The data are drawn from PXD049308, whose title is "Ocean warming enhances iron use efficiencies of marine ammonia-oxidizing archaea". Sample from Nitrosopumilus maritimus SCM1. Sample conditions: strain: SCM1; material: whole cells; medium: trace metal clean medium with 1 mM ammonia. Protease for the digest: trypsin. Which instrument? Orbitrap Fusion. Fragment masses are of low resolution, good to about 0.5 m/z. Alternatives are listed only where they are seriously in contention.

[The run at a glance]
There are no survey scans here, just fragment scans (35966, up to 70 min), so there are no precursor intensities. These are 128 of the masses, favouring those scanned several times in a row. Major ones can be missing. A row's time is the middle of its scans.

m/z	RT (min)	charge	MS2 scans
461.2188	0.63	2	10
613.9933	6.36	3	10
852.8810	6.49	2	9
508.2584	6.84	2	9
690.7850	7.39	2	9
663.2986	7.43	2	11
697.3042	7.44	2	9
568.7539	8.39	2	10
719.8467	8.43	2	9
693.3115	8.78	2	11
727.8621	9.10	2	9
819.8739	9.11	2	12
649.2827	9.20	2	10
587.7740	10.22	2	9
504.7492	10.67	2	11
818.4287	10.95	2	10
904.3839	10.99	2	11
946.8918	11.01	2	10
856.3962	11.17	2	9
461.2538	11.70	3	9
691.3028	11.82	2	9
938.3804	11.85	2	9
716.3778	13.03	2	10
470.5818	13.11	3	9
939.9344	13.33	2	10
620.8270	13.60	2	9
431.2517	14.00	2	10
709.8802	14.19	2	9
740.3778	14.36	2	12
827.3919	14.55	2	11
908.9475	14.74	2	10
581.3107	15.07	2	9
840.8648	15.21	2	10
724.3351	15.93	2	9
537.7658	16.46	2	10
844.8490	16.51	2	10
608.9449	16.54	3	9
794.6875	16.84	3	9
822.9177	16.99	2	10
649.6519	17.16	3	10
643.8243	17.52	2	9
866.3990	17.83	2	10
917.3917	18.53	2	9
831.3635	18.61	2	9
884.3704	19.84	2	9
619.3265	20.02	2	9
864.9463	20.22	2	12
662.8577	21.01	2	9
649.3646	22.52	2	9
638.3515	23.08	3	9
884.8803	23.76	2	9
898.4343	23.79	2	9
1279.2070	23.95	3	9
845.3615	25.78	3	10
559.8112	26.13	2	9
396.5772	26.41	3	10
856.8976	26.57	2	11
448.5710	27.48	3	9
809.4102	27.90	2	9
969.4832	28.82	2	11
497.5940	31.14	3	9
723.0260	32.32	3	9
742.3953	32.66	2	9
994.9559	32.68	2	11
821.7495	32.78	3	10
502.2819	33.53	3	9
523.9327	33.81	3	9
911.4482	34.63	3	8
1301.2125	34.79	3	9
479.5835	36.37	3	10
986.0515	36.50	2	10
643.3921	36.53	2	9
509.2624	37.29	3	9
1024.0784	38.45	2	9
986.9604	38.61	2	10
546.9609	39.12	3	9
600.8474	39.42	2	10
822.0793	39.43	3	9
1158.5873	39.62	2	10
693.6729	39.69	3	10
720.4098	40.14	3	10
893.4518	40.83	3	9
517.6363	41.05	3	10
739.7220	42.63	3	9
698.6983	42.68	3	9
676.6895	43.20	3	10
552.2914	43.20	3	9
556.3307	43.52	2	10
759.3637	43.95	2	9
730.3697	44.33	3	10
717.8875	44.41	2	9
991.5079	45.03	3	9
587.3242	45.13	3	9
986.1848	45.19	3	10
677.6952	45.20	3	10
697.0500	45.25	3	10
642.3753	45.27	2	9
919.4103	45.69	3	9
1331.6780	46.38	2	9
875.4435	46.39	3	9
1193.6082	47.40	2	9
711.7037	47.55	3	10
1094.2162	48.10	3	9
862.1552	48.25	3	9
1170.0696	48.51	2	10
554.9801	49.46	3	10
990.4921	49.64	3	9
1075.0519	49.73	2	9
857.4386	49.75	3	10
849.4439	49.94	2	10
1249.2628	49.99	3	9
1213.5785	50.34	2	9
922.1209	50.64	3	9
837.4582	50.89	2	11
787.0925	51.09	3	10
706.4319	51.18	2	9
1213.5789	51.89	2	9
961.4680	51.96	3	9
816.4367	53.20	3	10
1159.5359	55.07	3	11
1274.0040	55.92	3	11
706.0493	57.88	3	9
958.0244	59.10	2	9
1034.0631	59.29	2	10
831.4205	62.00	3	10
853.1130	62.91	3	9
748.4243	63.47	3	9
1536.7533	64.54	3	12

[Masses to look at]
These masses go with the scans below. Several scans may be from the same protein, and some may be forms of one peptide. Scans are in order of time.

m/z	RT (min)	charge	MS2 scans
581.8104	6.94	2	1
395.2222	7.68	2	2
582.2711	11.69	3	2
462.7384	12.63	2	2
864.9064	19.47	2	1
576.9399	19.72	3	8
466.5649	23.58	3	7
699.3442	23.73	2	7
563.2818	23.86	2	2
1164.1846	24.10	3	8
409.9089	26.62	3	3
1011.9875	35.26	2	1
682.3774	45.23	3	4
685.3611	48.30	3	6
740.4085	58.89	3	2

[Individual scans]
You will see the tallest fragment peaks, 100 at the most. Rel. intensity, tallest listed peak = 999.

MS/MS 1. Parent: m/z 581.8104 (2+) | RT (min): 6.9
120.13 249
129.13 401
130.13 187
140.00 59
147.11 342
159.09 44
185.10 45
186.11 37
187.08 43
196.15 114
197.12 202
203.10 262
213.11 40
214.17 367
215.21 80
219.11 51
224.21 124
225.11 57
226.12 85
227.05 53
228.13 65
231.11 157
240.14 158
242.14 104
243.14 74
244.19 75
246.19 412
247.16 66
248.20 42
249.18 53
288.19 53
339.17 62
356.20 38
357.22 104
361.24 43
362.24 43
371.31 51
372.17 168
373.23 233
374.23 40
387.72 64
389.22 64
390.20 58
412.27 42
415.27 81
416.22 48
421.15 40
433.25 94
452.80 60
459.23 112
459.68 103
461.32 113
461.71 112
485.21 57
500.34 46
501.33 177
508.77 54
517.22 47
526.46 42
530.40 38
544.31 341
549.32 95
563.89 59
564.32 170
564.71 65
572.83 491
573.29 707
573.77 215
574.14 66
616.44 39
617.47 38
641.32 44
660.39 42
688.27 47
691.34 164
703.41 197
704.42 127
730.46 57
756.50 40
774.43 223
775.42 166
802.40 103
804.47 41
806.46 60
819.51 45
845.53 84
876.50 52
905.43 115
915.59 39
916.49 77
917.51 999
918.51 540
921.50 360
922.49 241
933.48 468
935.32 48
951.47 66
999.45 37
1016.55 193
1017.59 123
ID: QIFASDKPEK
Estimated probability: 0.99
Assignments:
120.13 → imm(F)
129.13 → y1-H2O
147.11 → y1
214.17 → a2
224.21 → b2-H2O
242.14 → b2
356.20 → y3-NH3
361.24 → a3
371.31 → b3-H2O
372.17 → b3-NH3
373.23 → y3
374.23 → y3 iso1
389.22 → b3
461.32 → y8++
501.33 → y4
573.29 → precursor-H2O++
616.44 → y5
703.41 → y6
756.50 → y7-H2O
774.43 → y7
921.50 → y8
922.49 → y8 iso1
999.45 → b9-NH3
1016.55 → b9

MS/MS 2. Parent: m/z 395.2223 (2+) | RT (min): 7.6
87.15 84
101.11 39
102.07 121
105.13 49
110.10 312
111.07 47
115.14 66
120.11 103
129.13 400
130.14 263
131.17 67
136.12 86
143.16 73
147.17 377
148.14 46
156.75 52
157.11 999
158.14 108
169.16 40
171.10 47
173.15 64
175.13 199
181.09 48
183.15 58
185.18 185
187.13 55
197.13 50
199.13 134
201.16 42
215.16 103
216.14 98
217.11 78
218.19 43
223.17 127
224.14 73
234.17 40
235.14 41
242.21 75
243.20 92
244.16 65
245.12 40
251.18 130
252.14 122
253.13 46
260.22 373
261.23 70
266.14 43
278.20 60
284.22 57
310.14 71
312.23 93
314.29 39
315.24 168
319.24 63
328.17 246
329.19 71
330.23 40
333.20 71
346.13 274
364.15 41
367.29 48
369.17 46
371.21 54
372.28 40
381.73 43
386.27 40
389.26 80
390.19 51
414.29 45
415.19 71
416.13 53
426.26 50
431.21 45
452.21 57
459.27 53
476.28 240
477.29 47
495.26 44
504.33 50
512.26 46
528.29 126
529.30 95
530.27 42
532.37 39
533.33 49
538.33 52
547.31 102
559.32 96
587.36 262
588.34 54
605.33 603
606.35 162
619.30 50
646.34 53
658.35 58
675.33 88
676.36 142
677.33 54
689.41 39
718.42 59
ID: AIESEIK
Estimated probability: 0.99
Assignments:
129.13 → y1-H2O
147.17 → y1
157.11 → a2
185.18 → b2
242.21 → y2-H2O
243.20 → y2-NH3
260.22 → y2
371.21 → y3-H2O
389.26 → y3
459.27 → y4-NH3
476.28 → y4
477.29 → y4 iso1
512.26 → b5-H2O
587.36 → y5-H2O
605.33 → y5
606.35 → y5 iso1
718.42 → y6

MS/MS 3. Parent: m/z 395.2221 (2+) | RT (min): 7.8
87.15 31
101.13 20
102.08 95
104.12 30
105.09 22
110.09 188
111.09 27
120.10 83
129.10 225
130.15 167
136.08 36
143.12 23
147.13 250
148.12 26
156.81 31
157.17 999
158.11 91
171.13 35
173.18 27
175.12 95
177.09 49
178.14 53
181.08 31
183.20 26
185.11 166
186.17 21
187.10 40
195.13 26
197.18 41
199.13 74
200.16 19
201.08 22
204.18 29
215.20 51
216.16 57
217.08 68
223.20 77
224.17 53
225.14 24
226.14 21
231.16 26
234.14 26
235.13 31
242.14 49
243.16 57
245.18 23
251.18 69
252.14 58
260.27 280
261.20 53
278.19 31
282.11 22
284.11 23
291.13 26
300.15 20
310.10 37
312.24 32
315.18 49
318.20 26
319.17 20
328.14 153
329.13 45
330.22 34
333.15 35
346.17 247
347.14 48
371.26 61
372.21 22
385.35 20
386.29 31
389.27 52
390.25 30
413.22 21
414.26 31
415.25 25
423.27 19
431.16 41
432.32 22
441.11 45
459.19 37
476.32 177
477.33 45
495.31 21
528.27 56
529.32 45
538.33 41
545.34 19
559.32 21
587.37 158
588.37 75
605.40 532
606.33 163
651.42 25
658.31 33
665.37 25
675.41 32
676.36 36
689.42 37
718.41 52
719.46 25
The same precursor as scan 2 and at about the same time. Recurring here: that scan's b2, y1, y2, y3, y4, y5 and y6.
ID: AIESEIK
Estimated probability: 0.99
Assignments:
129.10 → y1-H2O
147.13 → y1
157.17 → a2
185.11 → b2
260.27 → y2
371.26 → y3-H2O
389.27 → y3
476.32 → y4
477.33 → y4 iso1
587.37 → y5-H2O
605.40 → y5
606.33 → y5 iso1
718.41 → y6
719.46 → y6 iso1

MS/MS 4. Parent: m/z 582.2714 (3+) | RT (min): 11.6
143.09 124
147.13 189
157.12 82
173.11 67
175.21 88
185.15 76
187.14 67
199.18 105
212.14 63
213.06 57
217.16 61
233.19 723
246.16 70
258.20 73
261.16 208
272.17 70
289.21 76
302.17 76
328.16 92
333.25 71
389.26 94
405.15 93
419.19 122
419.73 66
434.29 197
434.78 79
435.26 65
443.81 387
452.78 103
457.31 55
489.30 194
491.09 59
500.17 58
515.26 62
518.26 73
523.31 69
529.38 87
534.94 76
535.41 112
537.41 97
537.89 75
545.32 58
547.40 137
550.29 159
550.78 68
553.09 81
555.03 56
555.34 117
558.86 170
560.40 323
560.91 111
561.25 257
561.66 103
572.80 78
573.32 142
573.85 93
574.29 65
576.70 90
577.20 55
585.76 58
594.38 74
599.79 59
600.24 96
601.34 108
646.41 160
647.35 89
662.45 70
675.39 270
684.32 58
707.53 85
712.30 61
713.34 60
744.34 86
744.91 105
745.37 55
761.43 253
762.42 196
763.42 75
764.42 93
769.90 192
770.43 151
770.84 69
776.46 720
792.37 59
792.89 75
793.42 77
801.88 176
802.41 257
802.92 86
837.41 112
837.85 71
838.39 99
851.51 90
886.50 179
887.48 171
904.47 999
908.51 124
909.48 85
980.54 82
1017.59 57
ID: AADGHTM(ox)HFDVITGEK
Estimated probability: 0.99
Assignments:
143.09 → b2
147.13 → y1
333.25 → y3
419.19 → b8++
434.29 → y4
523.31 → y9++
547.40 → y5
550.29 → b10++
600.24 → b11++
646.41 → y6
744.34 → y13++ or y7-NH3
761.43 → y7
801.88 → y14++
837.41 → b8 or y15++
908.51 → y8
909.48 → y8 iso1

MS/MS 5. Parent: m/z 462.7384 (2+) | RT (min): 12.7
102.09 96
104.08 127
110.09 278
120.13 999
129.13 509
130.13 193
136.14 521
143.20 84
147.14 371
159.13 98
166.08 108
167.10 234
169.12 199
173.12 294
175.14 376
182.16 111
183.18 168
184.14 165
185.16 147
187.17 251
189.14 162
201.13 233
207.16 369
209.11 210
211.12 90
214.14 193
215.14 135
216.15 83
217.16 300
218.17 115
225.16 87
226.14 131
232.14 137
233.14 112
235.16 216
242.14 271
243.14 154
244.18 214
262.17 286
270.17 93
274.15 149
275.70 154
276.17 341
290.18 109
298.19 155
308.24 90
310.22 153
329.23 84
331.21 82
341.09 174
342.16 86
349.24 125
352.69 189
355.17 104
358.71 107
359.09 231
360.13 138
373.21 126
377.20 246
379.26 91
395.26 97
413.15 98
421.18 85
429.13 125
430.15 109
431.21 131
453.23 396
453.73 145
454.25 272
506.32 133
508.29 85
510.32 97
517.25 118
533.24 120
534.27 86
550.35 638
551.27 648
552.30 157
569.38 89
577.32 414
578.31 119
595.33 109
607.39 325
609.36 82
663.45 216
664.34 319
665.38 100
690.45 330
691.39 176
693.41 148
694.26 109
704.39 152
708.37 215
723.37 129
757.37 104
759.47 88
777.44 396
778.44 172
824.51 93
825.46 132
ID: FSIAETEK
Estimated probability: 0.99
Assignments:
129.13 → y1-H2O
147.14 → y1
207.16 → a2
217.16 → b2-H2O
235.16 → b2
276.17 → y2
377.20 → y3
453.73 → precursor-H2O++
506.32 → y4
577.32 → y5
578.31 → y5 iso1
690.45 → y6
691.39 → y6 iso1
777.44 → y7

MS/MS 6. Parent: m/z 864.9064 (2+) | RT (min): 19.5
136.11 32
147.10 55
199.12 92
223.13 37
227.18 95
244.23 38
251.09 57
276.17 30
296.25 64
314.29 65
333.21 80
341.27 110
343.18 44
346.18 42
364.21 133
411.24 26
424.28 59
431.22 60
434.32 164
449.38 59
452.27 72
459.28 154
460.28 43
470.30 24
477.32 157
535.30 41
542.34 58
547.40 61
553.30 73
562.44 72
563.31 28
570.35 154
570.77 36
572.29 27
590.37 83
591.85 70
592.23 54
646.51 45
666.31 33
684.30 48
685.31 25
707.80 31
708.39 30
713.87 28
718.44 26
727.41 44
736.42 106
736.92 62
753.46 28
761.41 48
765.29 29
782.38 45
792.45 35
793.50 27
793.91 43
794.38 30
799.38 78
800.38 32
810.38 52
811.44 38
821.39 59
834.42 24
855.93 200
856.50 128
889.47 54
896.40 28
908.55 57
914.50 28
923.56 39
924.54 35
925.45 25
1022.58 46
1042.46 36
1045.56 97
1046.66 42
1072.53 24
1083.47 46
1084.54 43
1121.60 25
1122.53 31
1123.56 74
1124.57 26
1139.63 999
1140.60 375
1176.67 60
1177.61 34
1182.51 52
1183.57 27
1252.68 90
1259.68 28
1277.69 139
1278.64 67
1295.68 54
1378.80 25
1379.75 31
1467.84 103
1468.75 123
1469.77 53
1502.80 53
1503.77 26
Compared with scan 4, this peptide measures about 15.99 Da lighter. Recurring here: scan 4's y1, y3, y4, y5, y6, y7 and y8. Moved by the same mass, divided by the ion's charge: that scan's y14++ to 793.91.
ID: AADGHTMHFDVITGEK
Estimated probability: 0.99
Assignments:
147.10 → y1
276.17 → y2
333.21 → y3
424.28 → a5
434.32 → y4
452.27 → b5
535.30 → b6-H2O
547.40 → y5
553.30 → b6
646.51 → y6
666.31 → b7-H2O
684.30 → b7
685.31 → b7 iso1
736.42 → y13++
761.41 → y7
793.91 → y14++
821.39 → b8
855.93 → precursor-H2O++
908.55 → y8
1045.56 → y9
1046.66 → y9 iso1
1083.47 → b10
1176.67 → y10
1177.61 → y10 iso1
1182.51 → b11
1183.57 → b11 iso1
1259.68 → y11-H2O
1277.69 → y11
1278.64 → y11 iso1
1295.68 → b12

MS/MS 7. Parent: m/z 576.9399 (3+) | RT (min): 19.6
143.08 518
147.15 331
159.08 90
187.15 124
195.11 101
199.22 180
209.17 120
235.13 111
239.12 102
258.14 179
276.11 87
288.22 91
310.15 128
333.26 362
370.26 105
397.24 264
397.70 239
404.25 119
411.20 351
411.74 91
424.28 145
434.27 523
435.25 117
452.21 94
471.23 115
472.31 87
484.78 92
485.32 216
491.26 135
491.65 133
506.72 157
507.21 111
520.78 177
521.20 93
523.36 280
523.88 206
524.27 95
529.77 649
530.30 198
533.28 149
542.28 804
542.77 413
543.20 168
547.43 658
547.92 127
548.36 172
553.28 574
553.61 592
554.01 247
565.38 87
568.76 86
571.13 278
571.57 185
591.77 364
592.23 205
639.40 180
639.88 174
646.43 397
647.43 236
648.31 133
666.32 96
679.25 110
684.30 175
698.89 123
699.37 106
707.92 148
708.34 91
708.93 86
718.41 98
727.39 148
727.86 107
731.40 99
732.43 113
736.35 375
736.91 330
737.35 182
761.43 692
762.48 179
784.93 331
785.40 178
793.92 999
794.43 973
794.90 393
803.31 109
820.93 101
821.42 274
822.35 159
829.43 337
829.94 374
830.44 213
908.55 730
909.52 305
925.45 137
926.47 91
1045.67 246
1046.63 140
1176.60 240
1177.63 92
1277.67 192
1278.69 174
The same neutral mass as scan 6, in a different charge state and at about the same time. The peaks in common include scan 6's y6, y7, y8, y9, y10, y11, y13++ and y14++.
ID: AADGHTMHFDVITGEK
Estimated probability: 0.99
Assignments:
143.08 → b2
147.15 → y1
258.14 → b3
276.11 → y2
333.26 → y3
411.20 → b8++
424.28 → a5
434.27 → y4
435.25 → y4 iso1
452.21 → b5
484.78 → b9++
523.36 → y9++
529.77 → y14+++
533.28 → b10-H2O++
542.28 → b10++
547.43 → y5
553.28 → b6
553.61 → y15+++
571.13 → precursor-H2O+++
591.77 → b11++
639.40 → y11++ or b12-H2O++
646.43 → y6
666.32 → b7-H2O
684.30 → b7
698.89 → b13++ or y12-H2O++
707.92 → y12++
718.41 → b14-H2O++
727.39 → b14++ or y13-H2O++
736.35 → y13++
761.43 → y7
762.48 → y7 iso1
793.92 → y14++
821.42 → b8
822.35 → b8 iso1
829.43 → y15++
908.55 → y8
909.52 → y8 iso1
1045.67 → y9
1046.63 → y9 iso1
1176.60 → y10
1177.63 → y10 iso1
1277.67 → y11
1278.69 → y11 iso1

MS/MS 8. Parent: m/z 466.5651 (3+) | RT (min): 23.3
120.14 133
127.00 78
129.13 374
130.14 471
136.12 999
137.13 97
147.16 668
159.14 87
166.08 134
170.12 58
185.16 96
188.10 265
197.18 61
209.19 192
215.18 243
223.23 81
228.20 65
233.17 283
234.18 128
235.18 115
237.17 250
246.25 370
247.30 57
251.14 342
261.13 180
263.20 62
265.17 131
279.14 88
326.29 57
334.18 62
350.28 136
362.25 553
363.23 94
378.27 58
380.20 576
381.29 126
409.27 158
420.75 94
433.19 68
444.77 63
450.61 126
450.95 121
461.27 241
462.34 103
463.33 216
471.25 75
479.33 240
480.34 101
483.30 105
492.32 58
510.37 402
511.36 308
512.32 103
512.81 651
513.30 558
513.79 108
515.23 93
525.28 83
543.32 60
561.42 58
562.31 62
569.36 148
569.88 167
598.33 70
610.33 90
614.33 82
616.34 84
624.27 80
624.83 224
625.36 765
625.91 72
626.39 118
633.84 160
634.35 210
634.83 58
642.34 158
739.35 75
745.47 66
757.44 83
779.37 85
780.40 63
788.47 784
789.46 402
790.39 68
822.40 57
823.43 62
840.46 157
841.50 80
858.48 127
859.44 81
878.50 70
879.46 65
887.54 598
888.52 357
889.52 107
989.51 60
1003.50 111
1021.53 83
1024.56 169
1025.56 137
ID: MEIHVYDTYVK
Estimated probability: 0.99
Assignments:
129.13 → y1-H2O
130.14 → y1-NH3
136.12 → imm(Y)
147.16 → y1
228.20 → y2-H2O
233.17 → a2
246.25 → y2
261.13 → b2
378.27 → b6-H2O++
380.20 → y9+++
409.27 → y3
483.30 → a4
492.32 → y4-H2O
510.37 → y4
512.81 → y8++
569.36 → y9++
610.33 → b5
625.36 → y5
633.84 → y10++
788.47 → y6
789.46 → y6 iso1
887.54 → y7
888.52 → y7 iso1
989.51 → b8
1024.56 → y8
1025.56 → y8 iso1

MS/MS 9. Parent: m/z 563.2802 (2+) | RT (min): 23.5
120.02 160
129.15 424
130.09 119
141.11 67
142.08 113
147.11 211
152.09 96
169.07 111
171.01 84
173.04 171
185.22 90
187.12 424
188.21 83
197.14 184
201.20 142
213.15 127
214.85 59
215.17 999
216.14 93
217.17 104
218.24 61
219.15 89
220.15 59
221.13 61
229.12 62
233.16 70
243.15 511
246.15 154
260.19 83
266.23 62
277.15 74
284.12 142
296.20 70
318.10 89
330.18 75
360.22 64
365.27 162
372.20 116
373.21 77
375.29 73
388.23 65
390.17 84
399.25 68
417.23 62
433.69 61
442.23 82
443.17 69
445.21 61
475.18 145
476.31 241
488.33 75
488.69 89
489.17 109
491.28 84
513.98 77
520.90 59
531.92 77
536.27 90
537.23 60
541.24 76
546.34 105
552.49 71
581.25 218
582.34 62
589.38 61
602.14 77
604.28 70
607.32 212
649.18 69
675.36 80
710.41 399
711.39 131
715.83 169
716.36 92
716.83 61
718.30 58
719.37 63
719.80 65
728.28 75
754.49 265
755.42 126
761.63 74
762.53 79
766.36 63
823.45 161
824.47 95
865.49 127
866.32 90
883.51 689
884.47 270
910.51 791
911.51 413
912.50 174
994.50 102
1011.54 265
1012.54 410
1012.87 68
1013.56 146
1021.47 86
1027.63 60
ID: LEEFMTEVK
Estimated probability: 0.99
Assignments:
120.02 → imm(F)
129.15 → y1-H2O
147.11 → y1
215.17 → a2
243.15 → b2
246.15 → y2
372.20 → b3
375.29 → y3
442.23 → y7++
476.31 → y4
491.28 → a4
589.38 → y5-H2O
607.32 → y5
754.49 → y6
755.42 → y6 iso1
883.51 → y7
884.47 → y7 iso1
994.50 → y8-H2O
1012.54 → y8

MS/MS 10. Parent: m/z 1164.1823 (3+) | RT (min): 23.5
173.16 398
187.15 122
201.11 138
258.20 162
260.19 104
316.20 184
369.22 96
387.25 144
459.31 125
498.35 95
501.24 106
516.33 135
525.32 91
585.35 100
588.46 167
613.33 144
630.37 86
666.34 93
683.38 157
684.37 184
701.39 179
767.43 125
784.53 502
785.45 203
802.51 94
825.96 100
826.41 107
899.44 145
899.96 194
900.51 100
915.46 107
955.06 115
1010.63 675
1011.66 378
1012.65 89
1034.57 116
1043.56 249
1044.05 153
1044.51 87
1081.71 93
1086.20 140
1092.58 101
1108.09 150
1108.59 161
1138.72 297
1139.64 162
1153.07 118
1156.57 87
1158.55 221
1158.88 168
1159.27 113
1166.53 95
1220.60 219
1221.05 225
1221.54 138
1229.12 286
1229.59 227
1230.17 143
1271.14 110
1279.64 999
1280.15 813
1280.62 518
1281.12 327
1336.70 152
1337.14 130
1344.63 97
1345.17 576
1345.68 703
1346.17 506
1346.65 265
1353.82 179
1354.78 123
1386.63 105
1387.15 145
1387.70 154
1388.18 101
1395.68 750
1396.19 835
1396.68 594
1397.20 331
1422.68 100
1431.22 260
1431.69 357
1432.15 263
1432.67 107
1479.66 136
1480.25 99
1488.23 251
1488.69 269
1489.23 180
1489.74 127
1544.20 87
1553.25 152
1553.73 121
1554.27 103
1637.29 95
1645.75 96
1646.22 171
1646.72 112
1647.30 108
ID: SIGEENATMTQNEC(cam)QFC(cam)HSQGAPEPVEQAIK
Estimated probability: 0.99
Assignments:
173.16 → a2
201.11 → b2
258.20 → b3
260.19 → y2
369.22 → b4-H2O
387.25 → b4
459.31 → y4
498.35 → b5-H2O
516.33 → b5
588.46 → y5
613.33 → b6-NH3
630.37 → b6
683.38 → b7-H2O
684.37 → b7-NH3
701.39 → b7
784.53 → y7
785.45 → y7 iso1
802.51 → b8
825.96 → y15++
899.44 → y16++
915.46 → b9-H2O
1010.63 → y9
1011.66 → y9 iso1
1034.57 → b10
1043.56 → y18++
1081.71 → y10
1108.09 → y19++
1138.72 → y11
1139.64 → y11 iso1
1158.55 → precursor-H2O+++
1229.12 → y21++
1279.64 → y22++
1345.17 → y23++
1353.82 → y13
1354.78 → y13 iso1
1395.68 → y24++
1431.22 → y25++
1488.23 → y26++
1645.75 → y29++

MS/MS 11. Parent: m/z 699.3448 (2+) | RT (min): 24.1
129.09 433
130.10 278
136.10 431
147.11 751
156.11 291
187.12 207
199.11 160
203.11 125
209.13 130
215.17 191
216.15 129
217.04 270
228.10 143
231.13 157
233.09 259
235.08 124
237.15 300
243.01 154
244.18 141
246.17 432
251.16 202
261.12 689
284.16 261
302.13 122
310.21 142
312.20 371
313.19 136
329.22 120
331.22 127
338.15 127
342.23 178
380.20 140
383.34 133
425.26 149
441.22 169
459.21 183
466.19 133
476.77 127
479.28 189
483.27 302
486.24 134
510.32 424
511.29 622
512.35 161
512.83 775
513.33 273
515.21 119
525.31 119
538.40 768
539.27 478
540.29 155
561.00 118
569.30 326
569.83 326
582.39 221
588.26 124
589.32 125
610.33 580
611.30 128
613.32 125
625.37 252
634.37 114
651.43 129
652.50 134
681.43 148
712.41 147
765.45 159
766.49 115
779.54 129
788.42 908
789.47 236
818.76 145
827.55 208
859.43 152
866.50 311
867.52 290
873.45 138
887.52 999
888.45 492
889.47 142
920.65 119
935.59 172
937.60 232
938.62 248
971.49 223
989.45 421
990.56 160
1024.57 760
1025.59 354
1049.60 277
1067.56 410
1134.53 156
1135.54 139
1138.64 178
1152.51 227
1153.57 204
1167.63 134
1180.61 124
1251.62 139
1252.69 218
The same neutral mass as scan 8, at another charge. The peaks in common include scan 8's y2, y4, y5, y6, y7, y8, y8++ and y9++.
ID: MEIHVYDTYVK
Estimated probability: 0.99
Assignments:
129.09 → y1-H2O
136.10 → imm(Y)
147.11 → y1
233.09 → a2
246.17 → y2
261.12 → b2
483.27 → a4
510.32 → y4
511.29 → b4
512.35 → b4 iso1
512.83 → y8++
569.30 → y9++
610.33 → b5
611.30 → b5 iso1
625.37 → y5
788.42 → y6
789.47 → y6 iso1
887.52 → y7
971.49 → b8-H2O
989.45 → b8
990.56 → b8 iso1
1024.57 → y8
1025.59 → y8 iso1
1134.53 → b9-H2O
1135.54 → b9-H2O iso1
1152.51 → b9
1153.57 → b9 iso1
1251.62 → b10

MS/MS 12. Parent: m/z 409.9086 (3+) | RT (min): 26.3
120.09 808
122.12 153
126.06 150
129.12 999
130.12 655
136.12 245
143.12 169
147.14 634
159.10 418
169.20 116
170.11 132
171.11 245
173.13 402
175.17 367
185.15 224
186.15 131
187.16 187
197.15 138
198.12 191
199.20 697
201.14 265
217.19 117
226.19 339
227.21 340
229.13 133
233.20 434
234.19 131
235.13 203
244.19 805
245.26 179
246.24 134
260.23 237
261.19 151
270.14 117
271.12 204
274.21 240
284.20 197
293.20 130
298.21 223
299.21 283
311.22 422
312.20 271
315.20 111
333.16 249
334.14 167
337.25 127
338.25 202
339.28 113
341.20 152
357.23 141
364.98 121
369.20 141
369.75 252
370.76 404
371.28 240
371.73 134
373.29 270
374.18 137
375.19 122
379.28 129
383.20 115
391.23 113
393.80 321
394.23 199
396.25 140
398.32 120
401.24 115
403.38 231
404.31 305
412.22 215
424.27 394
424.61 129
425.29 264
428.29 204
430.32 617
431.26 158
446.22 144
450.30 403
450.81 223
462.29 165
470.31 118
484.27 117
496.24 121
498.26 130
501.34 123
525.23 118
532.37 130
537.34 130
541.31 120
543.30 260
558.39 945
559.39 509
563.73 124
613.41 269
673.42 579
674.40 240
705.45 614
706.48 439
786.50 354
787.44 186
ID: QSILLDKWPK
Estimated probability: 0.99
Assignments:
129.12 → y1-H2O
147.14 → y1
159.10 → imm(W)
198.12 → b2-H2O
226.19 → y2-H2O
244.19 → y2
311.22 → b3-H2O
337.25 → y5++
393.80 → y6++
404.31 → precursor-H2O+++
424.27 → b4-H2O
430.32 → y3
431.26 → y3 iso1
450.30 → y7++
541.31 → b9++ or y4-NH3
558.39 → y4
673.42 → y5
674.40 → y5 iso1
786.50 → y6
787.44 → y6 iso1

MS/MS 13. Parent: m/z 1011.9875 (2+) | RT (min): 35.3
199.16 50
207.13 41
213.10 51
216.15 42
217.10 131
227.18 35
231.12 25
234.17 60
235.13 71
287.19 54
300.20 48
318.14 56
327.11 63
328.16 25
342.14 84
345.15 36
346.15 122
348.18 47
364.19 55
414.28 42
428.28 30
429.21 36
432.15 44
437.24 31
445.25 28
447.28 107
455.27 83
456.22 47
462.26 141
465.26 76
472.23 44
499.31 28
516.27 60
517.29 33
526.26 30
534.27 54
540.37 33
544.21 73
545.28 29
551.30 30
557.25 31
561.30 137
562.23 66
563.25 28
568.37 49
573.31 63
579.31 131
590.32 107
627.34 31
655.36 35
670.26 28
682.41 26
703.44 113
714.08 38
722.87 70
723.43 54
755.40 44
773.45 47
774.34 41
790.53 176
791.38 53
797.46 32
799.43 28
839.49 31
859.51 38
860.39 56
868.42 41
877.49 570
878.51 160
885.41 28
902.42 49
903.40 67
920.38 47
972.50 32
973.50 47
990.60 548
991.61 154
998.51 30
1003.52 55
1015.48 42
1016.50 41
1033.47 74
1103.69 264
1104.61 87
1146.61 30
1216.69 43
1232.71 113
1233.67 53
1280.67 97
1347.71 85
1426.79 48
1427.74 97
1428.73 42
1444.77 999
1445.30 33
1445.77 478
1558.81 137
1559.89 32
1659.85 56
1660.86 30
ID: FSETNPDEIISSLQNNSK
Estimated probability: 0.99
Assignments:
207.13 → a2
216.15 → y2-H2O
217.10 → b2-H2O or y2-NH3
234.17 → y2
235.13 → b2
346.15 → b3-H2O
348.18 → y3
364.19 → b3
437.24 → a4
445.25 → y4-NH3
447.28 → b4-H2O
462.26 → y4
465.26 → b4
551.30 → a5
561.30 → b5-H2O
573.31 → y5-NH3
579.31 → b5
590.32 → y5
703.44 → y6
790.53 → y7
791.38 → b7
859.51 → y8-H2O
860.39 → y8-NH3
877.49 → y8
878.51 → y8 iso1
902.42 → b8-H2O
903.40 → b8-NH3
920.38 → b8
972.50 → y9-H2O
973.50 → y9-NH3
990.60 → y9
991.61 → y9 iso1
1015.48 → b9-H2O
1033.47 → b9
1103.69 → y10
1104.61 → y10 iso1
1146.61 → b10
1216.69 → b11-NH3
1232.71 → y11
1233.67 → b11
1347.71 → y12
1426.79 → y13-H2O
1427.74 → y13-NH3
1428.73 → y13-NH3 iso1
1444.77 → y13
1558.81 → y14
1559.89 → y14 iso1
1659.85 → y15
1660.86 → y15 iso1

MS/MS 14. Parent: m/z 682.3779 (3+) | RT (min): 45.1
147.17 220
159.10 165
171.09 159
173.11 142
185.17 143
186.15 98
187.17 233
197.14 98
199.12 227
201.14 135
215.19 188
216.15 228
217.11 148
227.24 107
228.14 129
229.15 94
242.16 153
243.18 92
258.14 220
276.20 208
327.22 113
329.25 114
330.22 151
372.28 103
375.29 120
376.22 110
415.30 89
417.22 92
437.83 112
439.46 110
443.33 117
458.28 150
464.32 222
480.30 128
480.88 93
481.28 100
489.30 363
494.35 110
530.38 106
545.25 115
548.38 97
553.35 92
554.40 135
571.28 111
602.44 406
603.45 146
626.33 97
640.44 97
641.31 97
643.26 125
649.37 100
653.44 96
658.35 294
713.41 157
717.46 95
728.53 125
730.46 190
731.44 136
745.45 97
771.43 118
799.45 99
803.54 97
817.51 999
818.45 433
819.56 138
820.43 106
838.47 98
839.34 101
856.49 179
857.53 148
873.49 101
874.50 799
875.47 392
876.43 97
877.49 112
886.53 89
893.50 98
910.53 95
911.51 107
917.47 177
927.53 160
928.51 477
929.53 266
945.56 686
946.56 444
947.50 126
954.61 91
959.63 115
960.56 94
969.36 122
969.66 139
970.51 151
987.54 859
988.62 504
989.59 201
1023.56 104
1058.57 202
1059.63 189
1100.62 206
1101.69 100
ID: SKLESLSELLQSQLNVEK
Estimated probability: 0.99
Assignments:
147.17 → y1
199.12 → b2-NH3
216.15 → b2
258.14 → y2-H2O
276.20 → y2
329.25 → b3
375.29 → y3
437.83 → b8++
458.28 → b4
489.30 → y4
494.35 → b9++
545.25 → b5
602.44 → y5
603.45 → y5 iso1
640.44 → b6-H2O
658.35 → b6 or b12++
713.41 → y6-NH3 or b13-H2O++
730.46 → y6
745.45 → b7
799.45 → y7-H2O
817.51 → y7
818.45 → y7 iso1
856.49 → b8-H2O
874.50 → b8
875.47 → b8 iso1
927.53 → y8-H2O
928.51 → y8-NH3
929.53 → y8-NH3 iso1
945.56 → y8
946.56 → y8 iso1
987.54 → b9
988.62 → b9 iso1
1058.57 → y9
1100.62 → b10
1101.69 → b10 iso1

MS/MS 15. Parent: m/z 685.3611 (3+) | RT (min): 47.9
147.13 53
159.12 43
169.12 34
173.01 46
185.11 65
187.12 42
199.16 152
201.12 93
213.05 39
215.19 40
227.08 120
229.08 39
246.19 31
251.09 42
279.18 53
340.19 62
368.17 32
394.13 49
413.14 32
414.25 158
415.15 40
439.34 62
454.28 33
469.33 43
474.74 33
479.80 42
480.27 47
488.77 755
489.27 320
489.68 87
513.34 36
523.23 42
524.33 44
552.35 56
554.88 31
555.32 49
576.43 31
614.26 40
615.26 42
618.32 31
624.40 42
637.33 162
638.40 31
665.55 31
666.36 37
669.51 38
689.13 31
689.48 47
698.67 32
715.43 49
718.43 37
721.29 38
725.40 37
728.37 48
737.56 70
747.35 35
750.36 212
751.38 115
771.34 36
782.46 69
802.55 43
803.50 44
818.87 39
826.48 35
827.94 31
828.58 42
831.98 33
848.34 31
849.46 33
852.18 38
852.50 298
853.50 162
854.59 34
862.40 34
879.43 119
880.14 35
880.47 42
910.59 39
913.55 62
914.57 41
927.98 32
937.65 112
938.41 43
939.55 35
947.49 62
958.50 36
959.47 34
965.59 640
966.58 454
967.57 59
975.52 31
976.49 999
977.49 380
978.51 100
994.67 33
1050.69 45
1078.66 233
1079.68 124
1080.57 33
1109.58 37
ID: YIHPLLDLIPELNEC(cam)SK
Estimated probability: 0.99
Assignments:
147.13 → y1
394.13 → y3
414.25 → b3
415.15 → b3 iso1
488.77 → y8++
523.23 → y4
624.40 → b5
637.33 → y5
638.40 → y5 iso1
737.56 → b6
750.36 → y6
751.38 → y6 iso1
852.50 → b7
853.50 → b7 iso1
862.40 → y7-NH3
879.43 → y7
965.59 → b8
966.58 → b8 iso1
976.49 → y8
977.49 → y8 iso1
1078.66 → b9
1079.68 → b9 iso1

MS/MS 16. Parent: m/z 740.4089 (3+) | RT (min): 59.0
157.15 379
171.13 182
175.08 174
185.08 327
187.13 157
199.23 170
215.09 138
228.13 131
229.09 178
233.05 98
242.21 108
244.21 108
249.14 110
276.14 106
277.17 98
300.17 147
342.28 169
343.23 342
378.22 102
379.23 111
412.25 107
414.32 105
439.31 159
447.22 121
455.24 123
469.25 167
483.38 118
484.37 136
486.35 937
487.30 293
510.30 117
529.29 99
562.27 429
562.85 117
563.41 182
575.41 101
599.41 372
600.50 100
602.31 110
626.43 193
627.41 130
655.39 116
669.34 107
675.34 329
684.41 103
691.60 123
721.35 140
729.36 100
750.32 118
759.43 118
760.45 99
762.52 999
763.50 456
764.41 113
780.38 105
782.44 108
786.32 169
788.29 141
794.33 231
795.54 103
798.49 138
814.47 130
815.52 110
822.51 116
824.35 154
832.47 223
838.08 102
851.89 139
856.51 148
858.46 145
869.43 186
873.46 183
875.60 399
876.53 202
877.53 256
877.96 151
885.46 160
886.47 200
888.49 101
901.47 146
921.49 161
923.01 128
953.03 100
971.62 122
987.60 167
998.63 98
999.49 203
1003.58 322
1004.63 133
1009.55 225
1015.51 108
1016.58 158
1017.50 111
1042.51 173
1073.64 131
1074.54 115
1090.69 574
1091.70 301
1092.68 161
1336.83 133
ID: AIDDFIINNLSQIYIPITR
Estimated probability: 0.99
Assignments:
157.15 → a2 or y1-H2O
175.08 → y1
185.08 → b2
276.14 → y2
300.17 → b3
469.25 → y4-NH3
486.35 → y4
487.30 → y4 iso1
562.27 → b5
599.41 → y5
600.50 → y5 iso1
602.31 → y10++
675.34 → b6
729.36 → b13++
762.52 → y6
763.50 → y6 iso1
875.60 → y7
876.53 → y7 iso1
885.46 → b8-NH3
1003.58 → y8
1004.63 → y8 iso1
1016.58 → b9
1017.50 → b9 iso1
1090.69 → y9
1091.70 → y9 iso1

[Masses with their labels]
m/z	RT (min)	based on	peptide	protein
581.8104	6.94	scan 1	QIFASDKPEK	Isoleucine--tRNA ligase (A9A4N8)
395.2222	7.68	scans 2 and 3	AIESEIK	Isoleucine--tRNA ligase (A9A4N8)
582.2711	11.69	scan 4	AADGHTM(ox)HFDVITGEK	DUF2024 domain-containing protein (A9A1E6)
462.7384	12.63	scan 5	FSIAETEK	Isoleucine--tRNA ligase (A9A4N8)
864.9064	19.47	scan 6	AADGHTMHFDVITGEK	DUF2024 domain-containing protein (A9A1E6)
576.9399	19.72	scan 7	AADGHTMHFDVITGEK	DUF2024 domain-containing protein (A9A1E6)
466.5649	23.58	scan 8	MEIHVYDTYVK	DUF2024 domain-containing protein (A9A1E6)
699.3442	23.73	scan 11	MEIHVYDTYVK	DUF2024 domain-containing protein (A9A1E6)
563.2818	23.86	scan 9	LEEFMTEVK	Isoleucine--tRNA ligase (A9A4N8)
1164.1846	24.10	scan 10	SIGEENATMTQNEC(cam)QFC(cam)HSQGAPEPVEQAIK	DUF2024 domain-containing protein (A9A1E6)
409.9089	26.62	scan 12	QSILLDKWPK	Isoleucine--tRNA ligase (A9A4N8)
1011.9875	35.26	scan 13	FSETNPDEIISSLQNNSK	Isoleucine--tRNA ligase (A9A4N8)
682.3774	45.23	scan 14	SKLESLSELLQSQLNVEK	Isoleucine--tRNA ligase (A9A4N8)
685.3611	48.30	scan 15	YIHPLLDLIPELNEC(cam)SK	Isoleucine--tRNA ligase (A9A4N8)
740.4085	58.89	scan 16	AIDDFIINNLSQIYIPITR	Isoleucine--tRNA ligase (A9A4N8)

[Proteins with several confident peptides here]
- Scans 1, 2, 3, 5, 9, 12, 13, 14, 15 and 16: 9 peptides of Isoleucine--tRNA ligase (Nmar_1120, A9A4N8). These scans cover residues 11-17, 28-37, 259-267, 287-303, 718-736, 788-797, 849-874 and 917-934 of its 1065 residues.
- Scans 4, 6, 7, 8, 10 and 11: 3 peptides of DUF2024 domain-containing protein (Nmar_1229, A9A1E6). These scans cover residues 1-27 and 42-72 of its 85 residues.